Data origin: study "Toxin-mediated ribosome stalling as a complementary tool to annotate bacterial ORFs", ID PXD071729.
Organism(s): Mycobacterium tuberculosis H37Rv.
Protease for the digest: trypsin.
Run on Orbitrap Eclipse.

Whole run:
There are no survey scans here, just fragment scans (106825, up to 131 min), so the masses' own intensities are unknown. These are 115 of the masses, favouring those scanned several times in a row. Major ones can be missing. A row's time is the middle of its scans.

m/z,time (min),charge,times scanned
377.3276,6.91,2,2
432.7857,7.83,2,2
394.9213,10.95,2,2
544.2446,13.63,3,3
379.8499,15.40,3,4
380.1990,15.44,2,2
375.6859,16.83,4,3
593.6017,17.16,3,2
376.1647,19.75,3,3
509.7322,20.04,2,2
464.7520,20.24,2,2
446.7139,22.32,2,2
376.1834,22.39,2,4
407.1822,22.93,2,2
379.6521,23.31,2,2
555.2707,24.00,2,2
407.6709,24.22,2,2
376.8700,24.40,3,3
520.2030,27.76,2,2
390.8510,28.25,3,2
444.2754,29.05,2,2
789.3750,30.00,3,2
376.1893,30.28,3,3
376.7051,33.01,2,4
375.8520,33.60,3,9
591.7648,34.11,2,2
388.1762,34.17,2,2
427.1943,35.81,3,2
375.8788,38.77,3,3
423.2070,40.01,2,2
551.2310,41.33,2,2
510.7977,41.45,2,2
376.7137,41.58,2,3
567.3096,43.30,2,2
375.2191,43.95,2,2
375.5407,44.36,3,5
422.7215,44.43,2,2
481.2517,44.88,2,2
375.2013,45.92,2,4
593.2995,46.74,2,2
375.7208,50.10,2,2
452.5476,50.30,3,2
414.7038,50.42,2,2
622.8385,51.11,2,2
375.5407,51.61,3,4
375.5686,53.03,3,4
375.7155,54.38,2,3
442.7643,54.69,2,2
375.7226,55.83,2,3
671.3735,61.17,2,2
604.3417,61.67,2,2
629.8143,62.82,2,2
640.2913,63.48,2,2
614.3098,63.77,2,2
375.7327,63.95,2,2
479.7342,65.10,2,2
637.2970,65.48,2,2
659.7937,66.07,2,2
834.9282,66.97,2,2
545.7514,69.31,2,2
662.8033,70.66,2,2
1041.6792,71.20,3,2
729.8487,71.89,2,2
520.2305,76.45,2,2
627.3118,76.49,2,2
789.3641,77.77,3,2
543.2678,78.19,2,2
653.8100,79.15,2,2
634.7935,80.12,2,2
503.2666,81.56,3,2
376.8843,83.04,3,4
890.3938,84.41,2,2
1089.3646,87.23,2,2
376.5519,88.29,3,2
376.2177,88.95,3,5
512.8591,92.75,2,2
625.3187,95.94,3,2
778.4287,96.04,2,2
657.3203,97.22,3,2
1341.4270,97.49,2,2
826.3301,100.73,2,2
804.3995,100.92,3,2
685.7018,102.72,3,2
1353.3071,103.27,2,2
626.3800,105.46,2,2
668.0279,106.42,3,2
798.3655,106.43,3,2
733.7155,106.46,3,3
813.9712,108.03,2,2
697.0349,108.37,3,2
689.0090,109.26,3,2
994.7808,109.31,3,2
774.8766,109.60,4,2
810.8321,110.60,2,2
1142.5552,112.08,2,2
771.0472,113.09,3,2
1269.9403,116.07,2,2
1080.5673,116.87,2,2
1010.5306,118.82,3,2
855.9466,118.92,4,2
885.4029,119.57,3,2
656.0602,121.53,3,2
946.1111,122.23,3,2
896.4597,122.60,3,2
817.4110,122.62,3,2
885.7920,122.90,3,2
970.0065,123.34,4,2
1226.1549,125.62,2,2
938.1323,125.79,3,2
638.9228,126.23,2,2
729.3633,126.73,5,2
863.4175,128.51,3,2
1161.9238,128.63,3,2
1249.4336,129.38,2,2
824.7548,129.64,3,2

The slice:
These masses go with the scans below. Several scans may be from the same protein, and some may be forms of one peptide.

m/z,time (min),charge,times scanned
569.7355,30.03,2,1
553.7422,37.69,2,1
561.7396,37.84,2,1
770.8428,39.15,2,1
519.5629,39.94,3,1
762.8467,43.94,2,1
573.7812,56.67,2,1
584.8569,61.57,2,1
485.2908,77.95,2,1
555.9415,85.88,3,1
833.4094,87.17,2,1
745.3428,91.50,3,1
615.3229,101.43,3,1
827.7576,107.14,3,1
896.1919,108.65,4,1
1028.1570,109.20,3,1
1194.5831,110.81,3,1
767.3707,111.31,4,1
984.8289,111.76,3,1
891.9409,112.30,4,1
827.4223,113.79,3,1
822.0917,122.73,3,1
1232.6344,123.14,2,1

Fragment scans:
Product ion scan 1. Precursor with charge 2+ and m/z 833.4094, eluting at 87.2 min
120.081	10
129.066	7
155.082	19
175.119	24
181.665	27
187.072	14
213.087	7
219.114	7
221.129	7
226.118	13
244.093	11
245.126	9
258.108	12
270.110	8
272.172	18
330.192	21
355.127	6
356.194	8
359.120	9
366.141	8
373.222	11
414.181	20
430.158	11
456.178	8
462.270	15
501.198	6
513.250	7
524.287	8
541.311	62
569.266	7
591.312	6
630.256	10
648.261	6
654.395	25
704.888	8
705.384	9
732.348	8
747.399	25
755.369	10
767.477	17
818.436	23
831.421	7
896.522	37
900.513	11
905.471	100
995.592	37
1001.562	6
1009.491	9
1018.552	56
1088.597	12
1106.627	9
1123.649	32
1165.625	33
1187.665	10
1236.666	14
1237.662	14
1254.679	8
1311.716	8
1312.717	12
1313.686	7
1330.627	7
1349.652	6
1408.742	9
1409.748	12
Ions assigned: y1+ (175.119), y4+ (462.270), y5+ (591.312), y7+ (747.399), y8+ (818.436), y9+ (905.471), y10+ (1018.552), y11+ (1165.625), y12+ (1236.666), b2+ (129.066), b3+ (258.108), b5+ (430.158), b6+ (501.198), b7+ (648.261), y2-NH3+ (245.126), b7-H2O+ (630.256), internal GEG (244.093), internal GEGD (359.120), F immonium (120.081), y12+ M+1 (1237.662)
Possible peptides:
* AGEGDAFISAGVETVSR [99%]
Source protein: Probable beta-ketoacyl CoA thiolase FadA3 (fadA3, O53422)
Likely interfering peptide: AADPGMQVEILPAPTR/2 at m/z 833.44, with y3+ (373.222), y5+ (541.311), y6+ (654.395), y7+ (767.477), y8+ (896.522), y9+ (995.592), y10+ (1123.649), y12+ (1311.716)

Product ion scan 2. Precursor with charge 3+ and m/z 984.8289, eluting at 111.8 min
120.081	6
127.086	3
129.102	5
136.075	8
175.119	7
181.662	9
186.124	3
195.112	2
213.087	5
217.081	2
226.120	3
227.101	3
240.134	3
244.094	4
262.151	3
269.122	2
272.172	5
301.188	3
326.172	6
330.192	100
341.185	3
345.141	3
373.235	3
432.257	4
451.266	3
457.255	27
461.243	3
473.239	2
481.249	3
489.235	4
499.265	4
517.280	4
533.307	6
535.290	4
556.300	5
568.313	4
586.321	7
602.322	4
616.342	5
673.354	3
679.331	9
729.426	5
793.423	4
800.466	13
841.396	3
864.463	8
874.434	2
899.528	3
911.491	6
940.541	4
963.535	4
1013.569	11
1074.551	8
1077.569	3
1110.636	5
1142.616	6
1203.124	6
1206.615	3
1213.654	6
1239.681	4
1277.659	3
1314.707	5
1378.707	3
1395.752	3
Ions assigned: y1+ (175.119), y2+ (262.151), y4+ (432.257), y5+ (533.307), y7+ (793.423), y8+ (864.463), y9+ (963.535), y10+ (1077.569), y11+ (1206.615), y12+ (1277.659), y13+ (1378.707), b2+ (217.081), b3+ (345.141), b4+ (473.239), b5+ (586.321), b8+ (911.491), b9+ (1074.551), y6-CH4SO+ (616.342), y7-CH4SO+ (729.426), y8-CH4SO+ (800.466), y9-CH4SO+ (899.528), y11-CH4SO+ (1142.616), y12-CH4SO+ (1213.654), y13-CH4SO+ (1314.707), y17-H2O++ (874.434), b5-H2O+ (568.313), internal LPD (326.172), internal PDIY (489.235), internal PDIYI (602.322), internal PDIYIA (673.354), Y immonium (136.075)
Possible peptides:
* TDQKLPDIYIAMGQTAENVAIM(+15.99)TGISR [99%]
Source protein: Probable beta-ketoacyl CoA thiolase FadA3 (fadA3, O53422)

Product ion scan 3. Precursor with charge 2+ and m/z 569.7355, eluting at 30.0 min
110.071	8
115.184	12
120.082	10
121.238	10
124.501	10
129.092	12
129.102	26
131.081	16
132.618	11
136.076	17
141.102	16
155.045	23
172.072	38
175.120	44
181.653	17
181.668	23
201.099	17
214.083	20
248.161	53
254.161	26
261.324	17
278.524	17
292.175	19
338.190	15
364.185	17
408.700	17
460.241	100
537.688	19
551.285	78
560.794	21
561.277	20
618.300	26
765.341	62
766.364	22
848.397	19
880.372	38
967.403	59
Ions assigned: y2+ (248.161), y4+ (460.241), y6+ (765.341), y7+ (880.372), y8+ (967.403), b2+ (172.072), y1-H2O+ (129.102), b2-NH3+ (155.045)
Possible peptides:
* GNSDSW(+31.99)PDTK [90%]
Source protein: Probable beta-ketoacyl CoA thiolase FadA3 (fadA3, O53422)

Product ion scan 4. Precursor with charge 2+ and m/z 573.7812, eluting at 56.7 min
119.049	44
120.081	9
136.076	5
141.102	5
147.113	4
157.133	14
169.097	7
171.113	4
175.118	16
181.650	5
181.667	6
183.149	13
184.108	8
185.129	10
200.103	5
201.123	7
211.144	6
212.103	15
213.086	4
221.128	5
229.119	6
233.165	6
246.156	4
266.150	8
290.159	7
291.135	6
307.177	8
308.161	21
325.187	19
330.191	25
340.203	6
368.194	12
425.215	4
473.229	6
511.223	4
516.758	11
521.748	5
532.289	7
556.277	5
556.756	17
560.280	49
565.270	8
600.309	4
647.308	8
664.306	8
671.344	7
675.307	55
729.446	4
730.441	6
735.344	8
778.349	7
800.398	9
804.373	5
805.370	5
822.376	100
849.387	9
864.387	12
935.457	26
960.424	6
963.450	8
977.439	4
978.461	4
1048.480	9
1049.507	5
Ions assigned: y1+ (175.118), y5+ (560.280), y6+ (675.307), y7+ (822.376), y8+ (935.457), y9++ (516.758), b2+ (212.103), b3+ (325.187), b3-H2O+ (307.177), b3-NH3+ (308.161), a2+ (184.108), p-NH3++ (565.270), internal PL-CO (183.149), internal AQ (200.103), internal PL (211.144), F immonium (120.081)
Possible peptides:
* NPLFDGAQER [99%]
Source protein: Probable beta-ketoacyl CoA thiolase FadA3 (fadA3, O53422)

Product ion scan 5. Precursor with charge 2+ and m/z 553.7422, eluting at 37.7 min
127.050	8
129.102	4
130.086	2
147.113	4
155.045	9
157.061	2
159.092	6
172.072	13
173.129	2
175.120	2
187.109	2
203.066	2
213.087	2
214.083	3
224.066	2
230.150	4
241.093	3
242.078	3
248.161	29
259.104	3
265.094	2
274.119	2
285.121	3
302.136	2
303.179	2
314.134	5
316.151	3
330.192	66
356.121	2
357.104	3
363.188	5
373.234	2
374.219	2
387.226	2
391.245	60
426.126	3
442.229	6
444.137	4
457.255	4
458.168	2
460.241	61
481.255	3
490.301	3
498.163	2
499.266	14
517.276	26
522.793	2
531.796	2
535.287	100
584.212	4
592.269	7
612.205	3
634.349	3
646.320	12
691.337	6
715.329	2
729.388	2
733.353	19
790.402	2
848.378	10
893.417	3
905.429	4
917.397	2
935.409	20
Against scan 3, the neutral mass is about 31.99 Da lighter. The peaks in common include that scan's b2+, y2+ and y4+. Moved by the same mass: that scan's y6+ to 733.353, y7+ to 848.378, y8+ to 935.409.
Ions assigned: y1+ (147.113), y2+ (248.161), y3+ (363.188), y4+ (460.241), y5+ (646.320), y6+ (733.353), y7+ (848.378), y8+ (935.409), b2+ (172.072), b3+ (259.104), y1-H2O+ (129.102), y1-NH3+ (130.086), y2-H2O+ (230.150), y4-H2O+ (442.229), y8-H2O+ (917.397), b2-NH3+ (155.045), b3-H2O+ (241.093), b3-NH3+ (242.078), b4-H2O+ (356.121), b4-NH3+ (357.104), b5-NH3+ (444.137), internal PDT (314.134), W immonium (159.092)
Possible peptides:
* GNSDSWPDTK [99%]
Source protein: Probable beta-ketoacyl CoA thiolase FadA3 (fadA3, O53422)
Likely interfering peptide: LSDVVSSDGAR/2 at m/z 553.28, with y1+ (175.120), y3+ (303.179), b3+ (316.151), y6+ (592.269), y7+ (691.337), y8+ (790.402), y9+ (905.429)

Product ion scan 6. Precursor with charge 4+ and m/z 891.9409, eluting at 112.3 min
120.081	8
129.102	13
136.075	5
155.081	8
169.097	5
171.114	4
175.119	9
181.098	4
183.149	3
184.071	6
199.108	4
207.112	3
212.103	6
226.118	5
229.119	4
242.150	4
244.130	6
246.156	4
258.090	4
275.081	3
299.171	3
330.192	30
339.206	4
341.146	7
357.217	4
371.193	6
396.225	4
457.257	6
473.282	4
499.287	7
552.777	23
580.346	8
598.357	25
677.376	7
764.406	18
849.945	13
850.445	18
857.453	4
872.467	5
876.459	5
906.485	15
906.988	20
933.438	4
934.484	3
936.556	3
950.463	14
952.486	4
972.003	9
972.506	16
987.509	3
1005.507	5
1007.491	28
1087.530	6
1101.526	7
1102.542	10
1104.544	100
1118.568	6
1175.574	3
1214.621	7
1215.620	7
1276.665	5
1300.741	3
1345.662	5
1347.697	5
Ions assigned: y1+ (175.119), y2+ (246.156), y4+ (473.282), y6+ (677.376), y7+ (764.406), y9+ (950.463), y10+ (1007.491), y11+ (1104.544), y11++ (552.777), b4+ (371.193), b5+ (499.287), b6+ (598.357), b16++ (849.945), b17++ (906.485), b18++ (972.003), y9-NH3+ (933.438), b6-H2O+ (580.346), b7-H2O++ (339.206), internal PG (155.081), internal PA (169.097), internal GL (171.114), internal NP (212.103), internal LD (229.119), internal QI (242.150), internal DK (244.130), internal GC(+57.02)G (275.081), internal ALN (299.171), internal PGGE (341.146), internal PALN (396.225), F immonium (120.081), b16++ M+1 (850.445), b17++ M+1 (906.988), b18++ M+1 (972.506)
Possible peptides:
* AALDKVPALNPHQIDDLMMGC(+57.02)GLPGGESGFNIAR [90%]
Source protein: Probable beta-ketoacyl CoA thiolase FadA3 (fadA3, O53422)

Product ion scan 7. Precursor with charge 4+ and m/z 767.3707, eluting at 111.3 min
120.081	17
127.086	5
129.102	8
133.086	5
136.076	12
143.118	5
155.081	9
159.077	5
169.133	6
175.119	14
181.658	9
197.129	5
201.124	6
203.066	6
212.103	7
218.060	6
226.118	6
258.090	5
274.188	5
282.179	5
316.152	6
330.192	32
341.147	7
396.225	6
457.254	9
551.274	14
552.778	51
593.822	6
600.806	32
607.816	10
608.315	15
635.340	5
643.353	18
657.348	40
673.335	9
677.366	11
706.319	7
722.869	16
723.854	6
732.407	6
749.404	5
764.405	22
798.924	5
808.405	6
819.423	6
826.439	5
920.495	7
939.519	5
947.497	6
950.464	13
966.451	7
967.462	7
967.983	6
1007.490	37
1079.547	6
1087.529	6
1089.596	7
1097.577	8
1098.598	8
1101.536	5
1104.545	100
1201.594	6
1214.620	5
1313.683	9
Relative to scan 6, the neutral mass is about 498.28 Da lighter. The peaks in common include scan 6's y1+, y6+, y7+, y9+, y10+, y11+ and y11++. Shifted by that mass, divided by the ion's charge: that scan's b16++ to 600.806 (b11++ here), b17++ to 657.348 (b12++ here), b18++ to 722.869 (b13++ here).
Ions assigned: y1+ (175.119), y6+ (677.366), y7+ (764.405), y9+ (950.464), y10+ (1007.490), y11+ (1104.545), y11++ (552.778), b2+ (197.129), b11++ (600.806), b12+ (1313.683), b12++ (657.348), b13++ (722.869), b21++ (1087.529), a2+ (169.133), internal PG-CO (127.086), internal PG (155.081), internal NP (212.103), internal GC(+57.02) (218.060), internal PAL (282.179), internal PGGE (341.147), internal PALN (396.225), internal PHQIDD (706.319), F immonium (120.081)
Possible peptides:
* VPALNPHQIDDLMMGC(+57.02)GLPGGESGFNIAR [90%]
Source protein: Probable beta-ketoacyl CoA thiolase FadA3 (fadA3, O53422)

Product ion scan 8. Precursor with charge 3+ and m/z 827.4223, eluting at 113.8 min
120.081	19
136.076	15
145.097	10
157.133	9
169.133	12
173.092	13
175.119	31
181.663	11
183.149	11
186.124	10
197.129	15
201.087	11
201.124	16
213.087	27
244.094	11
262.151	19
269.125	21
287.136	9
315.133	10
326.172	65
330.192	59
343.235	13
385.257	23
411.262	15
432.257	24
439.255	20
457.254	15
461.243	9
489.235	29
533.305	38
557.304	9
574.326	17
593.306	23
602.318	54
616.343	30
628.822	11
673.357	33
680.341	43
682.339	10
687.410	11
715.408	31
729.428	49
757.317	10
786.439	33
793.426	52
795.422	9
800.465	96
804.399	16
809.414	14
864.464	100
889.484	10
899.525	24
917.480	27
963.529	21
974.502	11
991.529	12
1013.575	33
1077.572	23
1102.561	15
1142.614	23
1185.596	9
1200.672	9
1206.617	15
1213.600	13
Relative to scan 2, the neutral mass is about 472.22 Da lighter. Shared peaks include scan 2's y2+, y4+, y5+, y7+, y8+, y9+, y10+ and y11+. Moved by the same mass: scan 2's b9+ to 602.318 (b5+ here).
Ions assigned: y1+ (175.119), y2+ (262.151), y4+ (432.257), y5+ (533.305), y6+ (680.341), y7+ (793.426), y8+ (864.464), y9+ (963.529), y10+ (1077.572), y11+ (1206.617), b3+ (326.172), b4+ (439.255), b5+ (602.318), b6+ (715.408), b7+ (786.439), b8+ (917.480), b9+ (974.502), b10+ (1102.561), y6-CH4SO+ (616.343), y7-CH4SO+ (729.428), y8-CH4SO+ (800.465), y10-CH4SO+ (1013.575), y11-CH4SO+ (1142.614), b11-H2O+ (1185.596), a2+ (183.149), a4+ (411.262), a5+ (574.326), a6+ (687.410), a8+ (889.484), internal TA-CO (145.097), internal TA (173.092), internal AE (201.087), internal IS (201.124), internal PD (213.087), internal EN (244.094), internal GQT-H2O (269.125), internal GQT (287.136), internal AEN (315.133), internal PDIY (489.235), internal PDIYIA (673.357), Y immonium (136.076)
Possible peptides:
* LPDIYIAMGQTAENVAIM(+15.99)TGISR [99%]
Source protein: Probable beta-ketoacyl CoA thiolase FadA3 (fadA3, O53422)

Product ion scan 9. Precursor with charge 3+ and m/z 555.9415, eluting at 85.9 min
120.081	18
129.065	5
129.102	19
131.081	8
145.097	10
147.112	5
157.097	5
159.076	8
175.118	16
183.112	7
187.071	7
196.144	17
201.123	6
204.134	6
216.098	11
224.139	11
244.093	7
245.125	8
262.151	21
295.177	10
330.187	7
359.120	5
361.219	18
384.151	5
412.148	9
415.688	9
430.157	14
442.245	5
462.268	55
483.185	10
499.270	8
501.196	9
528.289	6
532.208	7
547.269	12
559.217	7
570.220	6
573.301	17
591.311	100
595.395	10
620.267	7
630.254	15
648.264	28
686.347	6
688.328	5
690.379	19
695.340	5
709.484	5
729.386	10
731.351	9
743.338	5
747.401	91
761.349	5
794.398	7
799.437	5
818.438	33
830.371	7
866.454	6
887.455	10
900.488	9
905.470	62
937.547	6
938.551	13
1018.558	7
The same neutral mass as scan 1, at another charge. Shared peaks include scan 1's b7+, y1+, y4+, y5+, y7+, y8+, y9+ and y10+.
Ions assigned: y1+ (175.118), y2+ (262.151), y3+ (361.219), y4+ (462.268), y5+ (591.311), y6+ (690.379), y7+ (747.401), y8+ (818.438), y9+ (905.470), y10+ (1018.558), b2+ (129.065), b5+ (430.157), b6+ (501.196), b7+ (648.264), b8+ (761.349), y2-NH3+ (245.125), y5-H2O+ (573.301), y7-H2O+ (729.386), y9-H2O+ (887.455), b5-H2O+ (412.148), b6-H2O+ (483.185), b7-H2O+ (630.254), b8-H2O+ (743.338), b9-H2O+ (830.371), a7+ (620.267), internal GV-CO (129.102), internal SA-CO (131.081), internal GV (157.097), internal SA (159.076), internal IS-H2O (183.112), internal GE (187.071), internal IS (201.123), internal SAG (216.098), internal GEG (244.093), internal GEGD (359.120), F immonium (120.081)
Possible peptides:
* AGEGDAFISAGVETVSR [99%]
Source protein: Probable beta-ketoacyl CoA thiolase FadA3 (fadA3, O53422)

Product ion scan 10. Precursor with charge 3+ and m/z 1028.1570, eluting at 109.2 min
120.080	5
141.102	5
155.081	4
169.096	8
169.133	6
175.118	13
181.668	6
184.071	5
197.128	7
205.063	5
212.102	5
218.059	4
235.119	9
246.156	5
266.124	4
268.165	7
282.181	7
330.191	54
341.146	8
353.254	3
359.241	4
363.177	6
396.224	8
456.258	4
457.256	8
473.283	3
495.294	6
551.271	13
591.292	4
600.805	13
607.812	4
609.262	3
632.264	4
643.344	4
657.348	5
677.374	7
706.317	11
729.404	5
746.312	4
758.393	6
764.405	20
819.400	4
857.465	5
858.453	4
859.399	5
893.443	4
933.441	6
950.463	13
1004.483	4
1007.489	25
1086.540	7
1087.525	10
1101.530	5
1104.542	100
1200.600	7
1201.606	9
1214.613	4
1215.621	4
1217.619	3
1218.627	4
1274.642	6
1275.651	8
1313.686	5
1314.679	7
Against scan 7, the neutral mass is about 16.00 Da heavier. The peaks in common include scan 7's b12+, b12++, y1+, y6+, y7+, y9+, y10+ and y11+.
Ions assigned: y1+ (175.118), y2+ (246.156), y3+ (359.241), y4+ (473.283), y6+ (677.374), y7+ (764.405), y8+ (893.443), y9+ (950.463), y10+ (1007.489), y11+ (1104.542), y12+ (1217.619), y13+ (1274.642), b2+ (197.128), b3+ (268.165), b5+ (495.294), b7+ (729.404), b8+ (857.465), b11+ (1200.600), b11++ (600.805), b12+ (1313.686), b12++ (657.348), y4-NH3+ (456.258), y9-NH3+ (933.441), y11-H2O+ (1086.540), y11-NH3+ (1087.525), a2+ (169.133), internal PA-CO (141.102), internal PG (155.081), internal PA (169.096), internal M(+15.99)G (205.063), internal NP (212.102), internal GC(+57.02) (218.059), internal PH (235.119), internal HQ (266.124), internal PAL (282.181), internal PGGE (341.146), internal PHQ (363.177), internal PALN (396.224), internal PHQID (591.292), internal PHQIDD (706.317), F immonium (120.080), b11+ M+1 (1201.606), y12+ M+1 (1218.627), y13+ M+1 (1275.651), b12+ M+1 (1314.679)
Possible peptides:
* VPALNPHQIDDLMM(+15.99)GC(+57.02)GLPGGESGFNIAR [65%]
* VPALNPHQIDDLM(+15.99)MGC(+57.02)GLPGGESGFNIAR [35%]
These differ only in where the modification sits.
Source protein: Probable beta-ketoacyl CoA thiolase FadA3 (fadA3, O53422)

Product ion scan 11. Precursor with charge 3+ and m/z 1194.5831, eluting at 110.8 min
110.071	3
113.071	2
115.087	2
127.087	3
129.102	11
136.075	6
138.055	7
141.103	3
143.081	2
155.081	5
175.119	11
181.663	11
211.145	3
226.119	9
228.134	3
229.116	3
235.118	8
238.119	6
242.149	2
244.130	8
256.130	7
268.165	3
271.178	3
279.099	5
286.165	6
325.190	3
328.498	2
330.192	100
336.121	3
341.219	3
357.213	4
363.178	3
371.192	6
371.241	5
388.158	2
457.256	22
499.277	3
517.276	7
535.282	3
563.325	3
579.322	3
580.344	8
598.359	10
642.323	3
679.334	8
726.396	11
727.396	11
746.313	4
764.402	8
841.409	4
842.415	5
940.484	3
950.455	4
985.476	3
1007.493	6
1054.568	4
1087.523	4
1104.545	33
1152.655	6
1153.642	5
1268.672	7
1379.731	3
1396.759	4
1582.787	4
Ions assigned: y1+ (175.119), y7+ (764.402), y9+ (950.455), y10+ (1007.493), y11+ (1104.545), b2+ (143.081), b4+ (371.192), b6+ (598.359), y11-NH3+ (1087.523), b6-H2O+ (580.344), b14-NH3++ (726.396), a2+ (115.087), internal VPA (268.165), internal LNP (325.190), internal LDK (357.213), internal PHQ (363.178), H immonium (110.071)
Possible peptides:
* AALDKVPALNPHQIDDLM(+15.99)MGC(+57.02)GLPGGESGFNIAR picked at isotope +1 [30%]
* AALDKVPALNPHQIDDLMM(+15.99)GC(+57.02)GLPGGESGFNIAR picked at isotope +1 [25%]
These differ only in where the modification sits.
Source protein: Probable beta-ketoacyl CoA thiolase FadA3 (fadA3, O53422), if the peptide is right

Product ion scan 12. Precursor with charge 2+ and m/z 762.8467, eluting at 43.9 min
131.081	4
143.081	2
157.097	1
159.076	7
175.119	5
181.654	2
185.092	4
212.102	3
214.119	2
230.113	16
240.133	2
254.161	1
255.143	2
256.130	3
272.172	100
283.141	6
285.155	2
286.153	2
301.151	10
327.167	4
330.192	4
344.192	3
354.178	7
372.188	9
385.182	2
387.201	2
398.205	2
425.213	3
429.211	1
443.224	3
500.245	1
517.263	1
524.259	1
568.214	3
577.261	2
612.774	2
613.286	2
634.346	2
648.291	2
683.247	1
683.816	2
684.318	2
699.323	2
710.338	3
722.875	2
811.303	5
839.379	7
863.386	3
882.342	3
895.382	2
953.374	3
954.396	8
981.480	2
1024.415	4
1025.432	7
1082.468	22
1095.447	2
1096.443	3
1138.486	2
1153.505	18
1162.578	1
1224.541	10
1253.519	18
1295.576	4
Ions assigned: y1+ (175.119), y2+ (272.172), y3+ (387.201), y4+ (524.259), y5+ (710.338), y6+ (839.379), y9+ (1082.468), y10+ (1153.505), y10++ (577.261), y11+ (1224.541), y11++ (612.774), y12+ (1295.576), y12++ (648.291), y13++ (683.816), b2+ (159.076), b3+ (230.113), b4+ (301.151), b5+ (372.188), b6+ (443.224), b7+ (500.245), b12+ (1138.486), b13+ (1253.519), y2-H2O+ (254.161), y2-NH3+ (255.143), b3-H2O+ (212.102), b4-H2O+ (283.141), b5-H2O+ (354.178), b6-H2O+ (425.213), a2+ (131.081), a5+ (344.192), internal AA (143.081), internal AAA (214.119), internal AAAA (285.155), internal DEWH (568.214), y13++ M+1 (684.318)
Possible peptides:
* SAAAAAGADEWHDPR [99%]
Source protein: Probable beta-ketoacyl CoA thiolase FadA3 (fadA3, O53422)

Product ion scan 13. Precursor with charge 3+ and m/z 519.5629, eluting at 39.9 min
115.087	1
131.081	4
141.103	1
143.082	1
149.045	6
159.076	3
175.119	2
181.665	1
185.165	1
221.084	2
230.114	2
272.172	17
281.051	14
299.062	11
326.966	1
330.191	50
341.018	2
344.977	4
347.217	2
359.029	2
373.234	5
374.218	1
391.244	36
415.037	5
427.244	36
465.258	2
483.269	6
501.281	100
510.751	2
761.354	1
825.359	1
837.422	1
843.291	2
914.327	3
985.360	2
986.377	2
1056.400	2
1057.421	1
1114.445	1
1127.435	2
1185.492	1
Ions assigned: y1+ (175.119), y2+ (272.172), y9+ (1114.445), y10+ (1185.492), b2+ (159.076), b3+ (230.114), a2+ (131.081)
Possible peptides:
* SAAAAAGADEW(+31.99)HDPR [35%]
Source protein: Probable beta-ketoacyl CoA thiolase FadA3 (fadA3, O53422), if the peptide is right

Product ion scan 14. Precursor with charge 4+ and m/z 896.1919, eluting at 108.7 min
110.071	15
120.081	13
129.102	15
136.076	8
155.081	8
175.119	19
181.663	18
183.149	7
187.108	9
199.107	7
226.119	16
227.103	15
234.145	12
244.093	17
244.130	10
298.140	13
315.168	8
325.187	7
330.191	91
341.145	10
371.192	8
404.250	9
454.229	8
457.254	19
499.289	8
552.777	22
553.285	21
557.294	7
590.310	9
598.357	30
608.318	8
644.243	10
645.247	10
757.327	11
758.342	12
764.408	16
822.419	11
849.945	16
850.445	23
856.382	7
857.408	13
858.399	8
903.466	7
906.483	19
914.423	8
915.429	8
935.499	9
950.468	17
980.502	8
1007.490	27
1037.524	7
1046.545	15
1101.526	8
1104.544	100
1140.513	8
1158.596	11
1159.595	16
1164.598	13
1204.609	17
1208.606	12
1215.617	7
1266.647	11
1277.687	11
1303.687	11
Ions assigned: y1+ (175.119), y7+ (764.408), y9+ (950.468), y10+ (1007.490), y11+ (1104.544), y11++ (552.777), b4+ (371.192), b5+ (499.289), b6+ (598.357), b16++ (849.945), b17++ (906.483), internal GGE (244.093), internal LNP (325.187), internal PGGE (341.145), H immonium (110.071), F immonium (120.081), b16++ M+1 (850.445)
Possible peptides:
* AALDKVPALNPHQIDDLMM(+15.99)GC(+57.02)GLPGGESGFNIAR picked at isotope +1 [45%]
* AALDKVPALNPHQIDDLM(+15.99)MGC(+57.02)GLPGGESGFNIAR picked at isotope +1 [40%]
These differ only in where the modification sits.
Source protein: Probable beta-ketoacyl CoA thiolase FadA3 (fadA3, O53422)

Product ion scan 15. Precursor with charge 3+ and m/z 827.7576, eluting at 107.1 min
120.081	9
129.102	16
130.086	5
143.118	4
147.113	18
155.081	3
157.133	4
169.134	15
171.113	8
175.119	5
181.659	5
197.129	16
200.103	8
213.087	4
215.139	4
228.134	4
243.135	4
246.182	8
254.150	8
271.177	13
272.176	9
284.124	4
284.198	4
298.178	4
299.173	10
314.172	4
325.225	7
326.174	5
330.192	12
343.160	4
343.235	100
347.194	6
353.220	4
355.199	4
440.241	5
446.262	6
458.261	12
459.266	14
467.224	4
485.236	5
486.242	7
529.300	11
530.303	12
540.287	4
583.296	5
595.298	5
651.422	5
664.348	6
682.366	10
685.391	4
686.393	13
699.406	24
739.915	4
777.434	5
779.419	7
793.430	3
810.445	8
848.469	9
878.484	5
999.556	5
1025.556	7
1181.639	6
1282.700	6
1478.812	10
Ions assigned: y1+ (175.119), y6+ (664.348), y7+ (777.434), y8+ (848.469), b3+ (326.174), a3+ (298.178)
Possible peptides:
* LPDIYIAM(+15.99)GQTAENVAIMTGISR picked at isotope +1 [60%]
Source protein: Probable beta-ketoacyl CoA thiolase FadA3 (fadA3, O53422), if the peptide is right

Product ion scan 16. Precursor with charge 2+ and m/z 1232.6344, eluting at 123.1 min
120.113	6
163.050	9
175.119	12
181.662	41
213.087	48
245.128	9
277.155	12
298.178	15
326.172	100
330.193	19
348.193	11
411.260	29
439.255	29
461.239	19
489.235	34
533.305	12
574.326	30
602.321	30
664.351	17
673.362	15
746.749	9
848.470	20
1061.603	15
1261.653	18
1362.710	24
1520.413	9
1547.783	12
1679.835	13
Relative to scan 8, the neutral mass is about 15.99 Da lighter. The peaks in common include scan 8's b3+, b4+, b5+, y1+ and y5+. Moved by the same mass: scan 8's y6+ to 664.351, y8+ to 848.470.
Ions assigned: y1+ (175.119), y5+ (533.305), y6+ (664.351), y8+ (848.470), y12+ (1261.653), y13+ (1362.710), y15+ (1547.783), b3+ (326.172), b4+ (439.255), b5+ (602.321), y2-NH3+ (245.128), a3+ (298.178), a4+ (411.260), a5+ (574.326), internal PD (213.087), internal IY (277.155), internal YIA (348.193), internal PDIY (489.235), internal PDIYIA (673.362)
Possible peptides:
* LPDIYIAMGQTAENVAIMTGISR [90%]
Source protein: Probable beta-ketoacyl CoA thiolase FadA3 (fadA3, O53422)

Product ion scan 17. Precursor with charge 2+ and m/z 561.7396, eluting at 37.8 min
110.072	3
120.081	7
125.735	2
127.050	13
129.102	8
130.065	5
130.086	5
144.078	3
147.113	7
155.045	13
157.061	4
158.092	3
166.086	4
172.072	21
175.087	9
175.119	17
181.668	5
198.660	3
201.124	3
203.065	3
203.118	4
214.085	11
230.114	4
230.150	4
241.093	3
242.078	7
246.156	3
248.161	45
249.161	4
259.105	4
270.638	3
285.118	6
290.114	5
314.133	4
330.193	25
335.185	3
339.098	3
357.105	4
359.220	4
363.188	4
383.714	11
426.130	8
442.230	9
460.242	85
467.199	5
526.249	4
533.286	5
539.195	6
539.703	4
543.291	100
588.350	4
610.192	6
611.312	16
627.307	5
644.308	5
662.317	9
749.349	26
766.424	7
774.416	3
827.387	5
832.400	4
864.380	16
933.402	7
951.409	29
Compared with scan 5, the neutral mass is about 15.99 Da heavier. Shared peaks include scan 5's b2+, b3+, y1+, y2+, y3+ and y4+. Moved by the same mass: that scan's y5+ to 662.317, y6+ to 749.349, y7+ to 864.380, y8+ to 951.409.
Ions assigned: y1+ (147.113), y2+ (248.161), y3+ (363.188), y4+ (460.242), y5+ (662.317), y6+ (749.349), y7+ (864.380), y8+ (951.409), b2+ (172.072), b3+ (259.105), y1-H2O+ (129.102), y1-NH3+ (130.086), y2-H2O+ (230.150), y4-H2O+ (442.230), y5-H2O+ (644.308), y8-H2O+ (933.402), y8-H2O++ (467.199), b2-NH3+ (155.045), b3-H2O+ (241.093), b3-NH3+ (242.078), b4-NH3+ (357.105), a2+ (144.078), internal SD (203.065), internal SW(+15.99) (290.114), internal PDT (314.133)
Possible peptides:
* GNSDSW(+15.99)PDTK [90%]
Source protein: Probable beta-ketoacyl CoA thiolase FadA3 (fadA3, O53422)

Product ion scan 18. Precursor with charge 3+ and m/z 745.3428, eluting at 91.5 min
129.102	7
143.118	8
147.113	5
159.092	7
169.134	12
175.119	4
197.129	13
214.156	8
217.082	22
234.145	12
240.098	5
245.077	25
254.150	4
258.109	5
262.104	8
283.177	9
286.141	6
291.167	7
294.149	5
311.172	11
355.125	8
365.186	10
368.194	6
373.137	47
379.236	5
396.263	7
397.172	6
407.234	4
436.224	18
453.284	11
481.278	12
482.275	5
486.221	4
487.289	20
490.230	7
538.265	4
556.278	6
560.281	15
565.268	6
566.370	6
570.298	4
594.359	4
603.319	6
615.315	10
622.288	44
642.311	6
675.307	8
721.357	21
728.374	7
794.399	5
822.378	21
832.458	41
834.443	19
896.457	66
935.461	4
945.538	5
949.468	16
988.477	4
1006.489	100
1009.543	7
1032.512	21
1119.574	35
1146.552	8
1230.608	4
Compared with scan 4, the neutral mass is about 1087.46 Da heavier. Shared peaks include scan 4's y1+, y5+, y6+, y7+ and y8+.
Ions assigned: y1+ (175.119), y5+ (560.281), y6+ (675.307), y7+ (822.378), y8+ (935.461), y9+ (1032.512), y10+ (1146.552), y14++ (794.399), y17++ (988.477), y10-NH3++ (565.268), W immonium (159.092)
Possible peptides:
* GNSDSWPDTKNPLFDGAQER [90%]
Source protein: Probable beta-ketoacyl CoA thiolase FadA3 (fadA3, O53422)
Likely interfering peptide: GIGGPVIPASAYLM(+15.99)K/2 at m/z 745.41, with y1+ (147.113), y2+ (294.149), y3+ (407.234), b6+ (481.278), y4+ (570.298), b7+ (594.359), y8+ (896.457), y9+ (1009.543)

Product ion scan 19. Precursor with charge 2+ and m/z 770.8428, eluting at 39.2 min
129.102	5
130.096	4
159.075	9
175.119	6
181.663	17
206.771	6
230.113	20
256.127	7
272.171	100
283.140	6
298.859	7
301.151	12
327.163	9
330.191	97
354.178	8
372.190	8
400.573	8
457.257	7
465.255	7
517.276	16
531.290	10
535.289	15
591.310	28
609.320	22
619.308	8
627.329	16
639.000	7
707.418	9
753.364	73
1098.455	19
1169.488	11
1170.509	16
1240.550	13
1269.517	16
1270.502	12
Relative to scan 12, this peptide measures about 15.99 Da heavier. Recurring here: that scan's b2+, b3+, b4+, b5+, y1+ and y2+. Shifted by that mass: scan 12's b13+ to 1269.517, y9+ to 1098.455, y10+ to 1169.488, y11+ to 1240.550.
Ions assigned: y1+ (175.119), y2+ (272.171), y9+ (1098.455), y10+ (1169.488), y11+ (1240.550), b2+ (159.075), b3+ (230.113), b4+ (301.151), b5+ (372.190), b13+ (1269.517), b4-H2O+ (283.140), b5-H2O+ (354.178)
Possible peptides:
* SAAAAAGADEW(+15.99)HDPR [65%]
Source protein: Probable beta-ketoacyl CoA thiolase FadA3 (fadA3, O53422), if the peptide is right

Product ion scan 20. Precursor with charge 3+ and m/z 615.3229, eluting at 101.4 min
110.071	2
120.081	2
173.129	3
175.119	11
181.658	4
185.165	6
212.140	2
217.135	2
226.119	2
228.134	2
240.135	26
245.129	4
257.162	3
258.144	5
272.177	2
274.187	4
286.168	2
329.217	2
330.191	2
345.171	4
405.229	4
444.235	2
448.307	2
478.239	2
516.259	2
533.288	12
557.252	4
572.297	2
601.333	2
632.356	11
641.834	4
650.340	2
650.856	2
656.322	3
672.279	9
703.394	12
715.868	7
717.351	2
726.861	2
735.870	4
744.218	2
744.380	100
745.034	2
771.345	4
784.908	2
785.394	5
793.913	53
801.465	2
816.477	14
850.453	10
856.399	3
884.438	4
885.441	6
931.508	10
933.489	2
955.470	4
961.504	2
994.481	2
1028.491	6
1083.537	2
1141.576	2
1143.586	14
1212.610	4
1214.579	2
Ions assigned: y1+ (175.119), y2+ (274.187), y3+ (405.229), y4+ (533.288), y5+ (632.356), y6+ (703.394), y7+ (816.477), y8+ (931.508), y10+ (1143.586), y10++ (572.297), y11++ (650.340), y12++ (715.868), y13++ (744.380), y14++ (793.913), y15++ (850.453), b3+ (258.144), b10+ (1028.491), b11+ (1141.576), b12+ (1212.610), y2-NH3+ (257.162), y4-NH3+ (516.259), y11-NH3++ (641.834), y13-NH3++ (735.870), y14-H2O++ (784.908), y14-NH3++ (785.394), b3-H2O+ (240.135), internal VQ (228.134), internal GMR (345.171)
Possible peptides:
* GSLVGMRPDDLAVQMVR [99%]
Source protein: Probable beta-ketoacyl CoA thiolase FadA3 (fadA3, O53422)

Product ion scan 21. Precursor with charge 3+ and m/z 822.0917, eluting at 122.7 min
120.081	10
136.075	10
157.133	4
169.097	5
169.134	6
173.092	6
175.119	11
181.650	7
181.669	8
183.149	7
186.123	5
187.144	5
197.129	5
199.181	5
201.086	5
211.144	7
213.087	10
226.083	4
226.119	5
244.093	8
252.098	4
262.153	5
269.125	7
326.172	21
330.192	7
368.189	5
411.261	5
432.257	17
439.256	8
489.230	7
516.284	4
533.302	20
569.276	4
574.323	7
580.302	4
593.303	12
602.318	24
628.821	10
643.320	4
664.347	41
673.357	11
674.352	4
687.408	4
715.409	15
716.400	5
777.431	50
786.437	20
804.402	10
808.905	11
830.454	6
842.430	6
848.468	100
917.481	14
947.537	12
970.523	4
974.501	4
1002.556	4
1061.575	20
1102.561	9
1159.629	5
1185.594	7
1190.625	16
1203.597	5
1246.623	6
The same neutral mass as scan 16, in a different charge state and at about the same time. Recurring here: that scan's b3+, b4+, b5+, y1+, y5+, y6+ and y8+.
Ions assigned: y1+ (175.119), y2+ (262.153), y4+ (432.257), y5+ (533.302), y6+ (664.347), y7+ (777.431), y8+ (848.468), y9+ (947.537), y10+ (1061.575), y11+ (1190.625), b2+ (211.144), b3+ (326.172), b4+ (439.256), b5+ (602.318), b6+ (715.409), b7+ (786.437), b8+ (917.481), b9+ (974.501), b10+ (1102.561), b11+ (1203.597), y5-NH3+ (516.284), y8-H2O+ (830.454), b11-H2O+ (1185.594), a2+ (183.149), a4+ (411.261), a5+ (574.323), a6+ (687.408), internal TA (173.092), internal AE (201.086), internal PD (213.087), internal EN-H2O (226.083), internal EN (244.093), internal PDIYIA (673.357), Y immonium (136.075)
Possible peptides:
* LPDIYIAMGQTAENVAIMTGISR [99%]
Source protein: Probable beta-ketoacyl CoA thiolase FadA3 (fadA3, O53422)

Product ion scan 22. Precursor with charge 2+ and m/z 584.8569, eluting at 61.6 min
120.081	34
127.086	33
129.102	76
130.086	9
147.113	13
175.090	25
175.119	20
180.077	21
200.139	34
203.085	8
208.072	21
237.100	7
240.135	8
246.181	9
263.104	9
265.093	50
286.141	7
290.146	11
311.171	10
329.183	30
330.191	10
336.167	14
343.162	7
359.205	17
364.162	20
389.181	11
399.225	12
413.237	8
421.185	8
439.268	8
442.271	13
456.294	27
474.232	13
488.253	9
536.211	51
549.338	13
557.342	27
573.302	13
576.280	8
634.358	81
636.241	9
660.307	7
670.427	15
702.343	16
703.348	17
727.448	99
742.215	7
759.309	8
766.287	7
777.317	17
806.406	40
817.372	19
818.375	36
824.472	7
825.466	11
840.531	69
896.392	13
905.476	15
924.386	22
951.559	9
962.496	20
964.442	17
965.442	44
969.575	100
Ions assigned: y1+ (175.119), y4+ (456.294), y5+ (557.342), y6+ (670.427), y7+ (727.448), y8+ (840.531), y9+ (969.575), y10++ (549.338), b2+ (200.139), b3+ (329.183), b4+ (442.271), y4-NH3+ (439.268), y9-H2O+ (951.559), b3-H2O+ (311.171), internal ELGL (413.237)
Possible peptides:
* AKELGLTPLAR [99%]
Source protein: Probable beta-ketoacyl CoA thiolase FadA3 (fadA3, O53422)
Likely interfering peptide: AMFDEVDSPR/2 at m/z 583.76, with b2+ (203.085), y3+ (359.205), y4+ (474.232), y5+ (573.302), y6+ (702.343), y7+ (817.372), y8+ (964.442)

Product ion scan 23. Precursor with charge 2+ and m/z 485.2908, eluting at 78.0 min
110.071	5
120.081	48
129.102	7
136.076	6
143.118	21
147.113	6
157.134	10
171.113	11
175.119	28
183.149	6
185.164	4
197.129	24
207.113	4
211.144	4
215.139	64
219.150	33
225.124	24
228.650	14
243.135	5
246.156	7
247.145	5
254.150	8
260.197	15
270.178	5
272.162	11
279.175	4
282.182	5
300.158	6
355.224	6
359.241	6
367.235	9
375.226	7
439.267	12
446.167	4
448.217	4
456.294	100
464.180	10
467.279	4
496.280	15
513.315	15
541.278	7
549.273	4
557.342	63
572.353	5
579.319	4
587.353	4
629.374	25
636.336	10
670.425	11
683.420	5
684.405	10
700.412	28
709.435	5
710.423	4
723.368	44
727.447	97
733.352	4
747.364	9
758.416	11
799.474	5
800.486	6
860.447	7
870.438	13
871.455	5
Relative to scan 22, this peptide measures about 199.13 Da lighter. Recurring here: that scan's y1+, y4+, y5+, y6+ and y7+. Moved by the same mass: that scan's b4+ to 243.135 (b2+ here).
Ions assigned: y1+ (175.119), y2+ (246.156), y3+ (359.241), y4+ (456.294), y4++ (228.650), y5+ (557.342), y5++ (279.175), y6+ (670.425), y7+ (727.447), b2+ (243.135), b3+ (300.158), y4-NH3+ (439.267), y7-H2O+ (709.435), y7-NH3+ (710.423), y7-H2O++ (355.224), b2-H2O+ (225.124), b5-H2O+ (496.280), a2+ (215.139), a3+ (272.162), internal LG-CO (143.118), internal LG (171.113), internal PL-CO (183.149), internal PL (211.144), internal PLA (282.182)
Possible peptides:
* ELGLTPLAR [99%]
Source protein: Probable beta-ketoacyl CoA thiolase FadA3 (fadA3, O53422)
Likely interfering peptide: VFSGGFDLK/2 at m/z 485.26, with y1+ (147.113), b2+ (247.145), y2+ (260.197), y3+ (375.226), b5+ (448.217), y6+ (636.336), y7+ (723.368), y8+ (870.438)

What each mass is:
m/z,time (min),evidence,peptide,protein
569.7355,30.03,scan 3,GNSDSW(+31.99)PDTK,fadA3
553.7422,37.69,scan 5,GNSDSWPDTK,fadA3
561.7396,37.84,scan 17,GNSDSW(+15.99)PDTK,fadA3
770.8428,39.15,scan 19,SAAAAAGADEW(+15.99)HDPR (uncertain),"fadA3, if the peptide is right"
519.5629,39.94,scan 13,SAAAAAGADEW(+31.99)HDPR (only a guess),"fadA3, if the peptide is right"
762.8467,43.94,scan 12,SAAAAAGADEWHDPR,fadA3
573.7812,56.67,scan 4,NPLFDGAQER,fadA3
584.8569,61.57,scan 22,AKELGLTPLAR,fadA3
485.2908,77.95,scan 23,ELGLTPLAR,fadA3
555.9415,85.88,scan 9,AGEGDAFISAGVETVSR,fadA3
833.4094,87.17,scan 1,AGEGDAFISAGVETVSR,fadA3
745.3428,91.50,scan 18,GNSDSWPDTKNPLFDGAQER,fadA3
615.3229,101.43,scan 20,GSLVGMRPDDLAVQMVR,fadA3
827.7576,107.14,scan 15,LPDIYIAM(+15.99)GQTAENVAIMTGISR picked at isotope +1 (uncertain),"fadA3, if the peptide is right"
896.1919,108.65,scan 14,AALDKVPALNPHQIDDLMM(+15.99)GC(+57.02)GLPGGESGFNIAR picked at isotope +1 (site uncertain),fadA3
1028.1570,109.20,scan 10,VPALNPHQIDDLMM(+15.99)GC(+57.02)GLPGGESGFNIAR (site uncertain),fadA3
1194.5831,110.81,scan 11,AALDKVPALNPHQIDDLM(+15.99)MGC(+57.02)GLPGGESGFNIAR picked at isotope +1 (only a guess),"fadA3, if the peptide is right"
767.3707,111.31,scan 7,VPALNPHQIDDLMMGC(+57.02)GLPGGESGFNIAR,fadA3
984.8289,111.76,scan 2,TDQKLPDIYIAMGQTAENVAIM(+15.99)TGISR,fadA3
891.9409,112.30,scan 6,AALDKVPALNPHQIDDLMMGC(+57.02)GLPGGESGFNIAR,fadA3
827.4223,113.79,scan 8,LPDIYIAMGQTAENVAIM(+15.99)TGISR,fadA3
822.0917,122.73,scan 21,LPDIYIAMGQTAENVAIMTGISR,fadA3
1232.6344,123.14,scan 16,LPDIYIAMGQTAENVAIMTGISR,fadA3

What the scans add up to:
- Scans 1, 2, 3, 4, 5, 6, 7, 8, 9, 10, 12, 14, 16, 17, 18, 20, 21, 22 and 23: 12 peptides of Probable beta-ketoacyl CoA thiolase FadA3 (fadA3, O53422). These scans cover residues 20-70, 106-122, 126-187 and 276-286 of its 405 residues. Scans 11, 13, 15 and 19 may belong here too.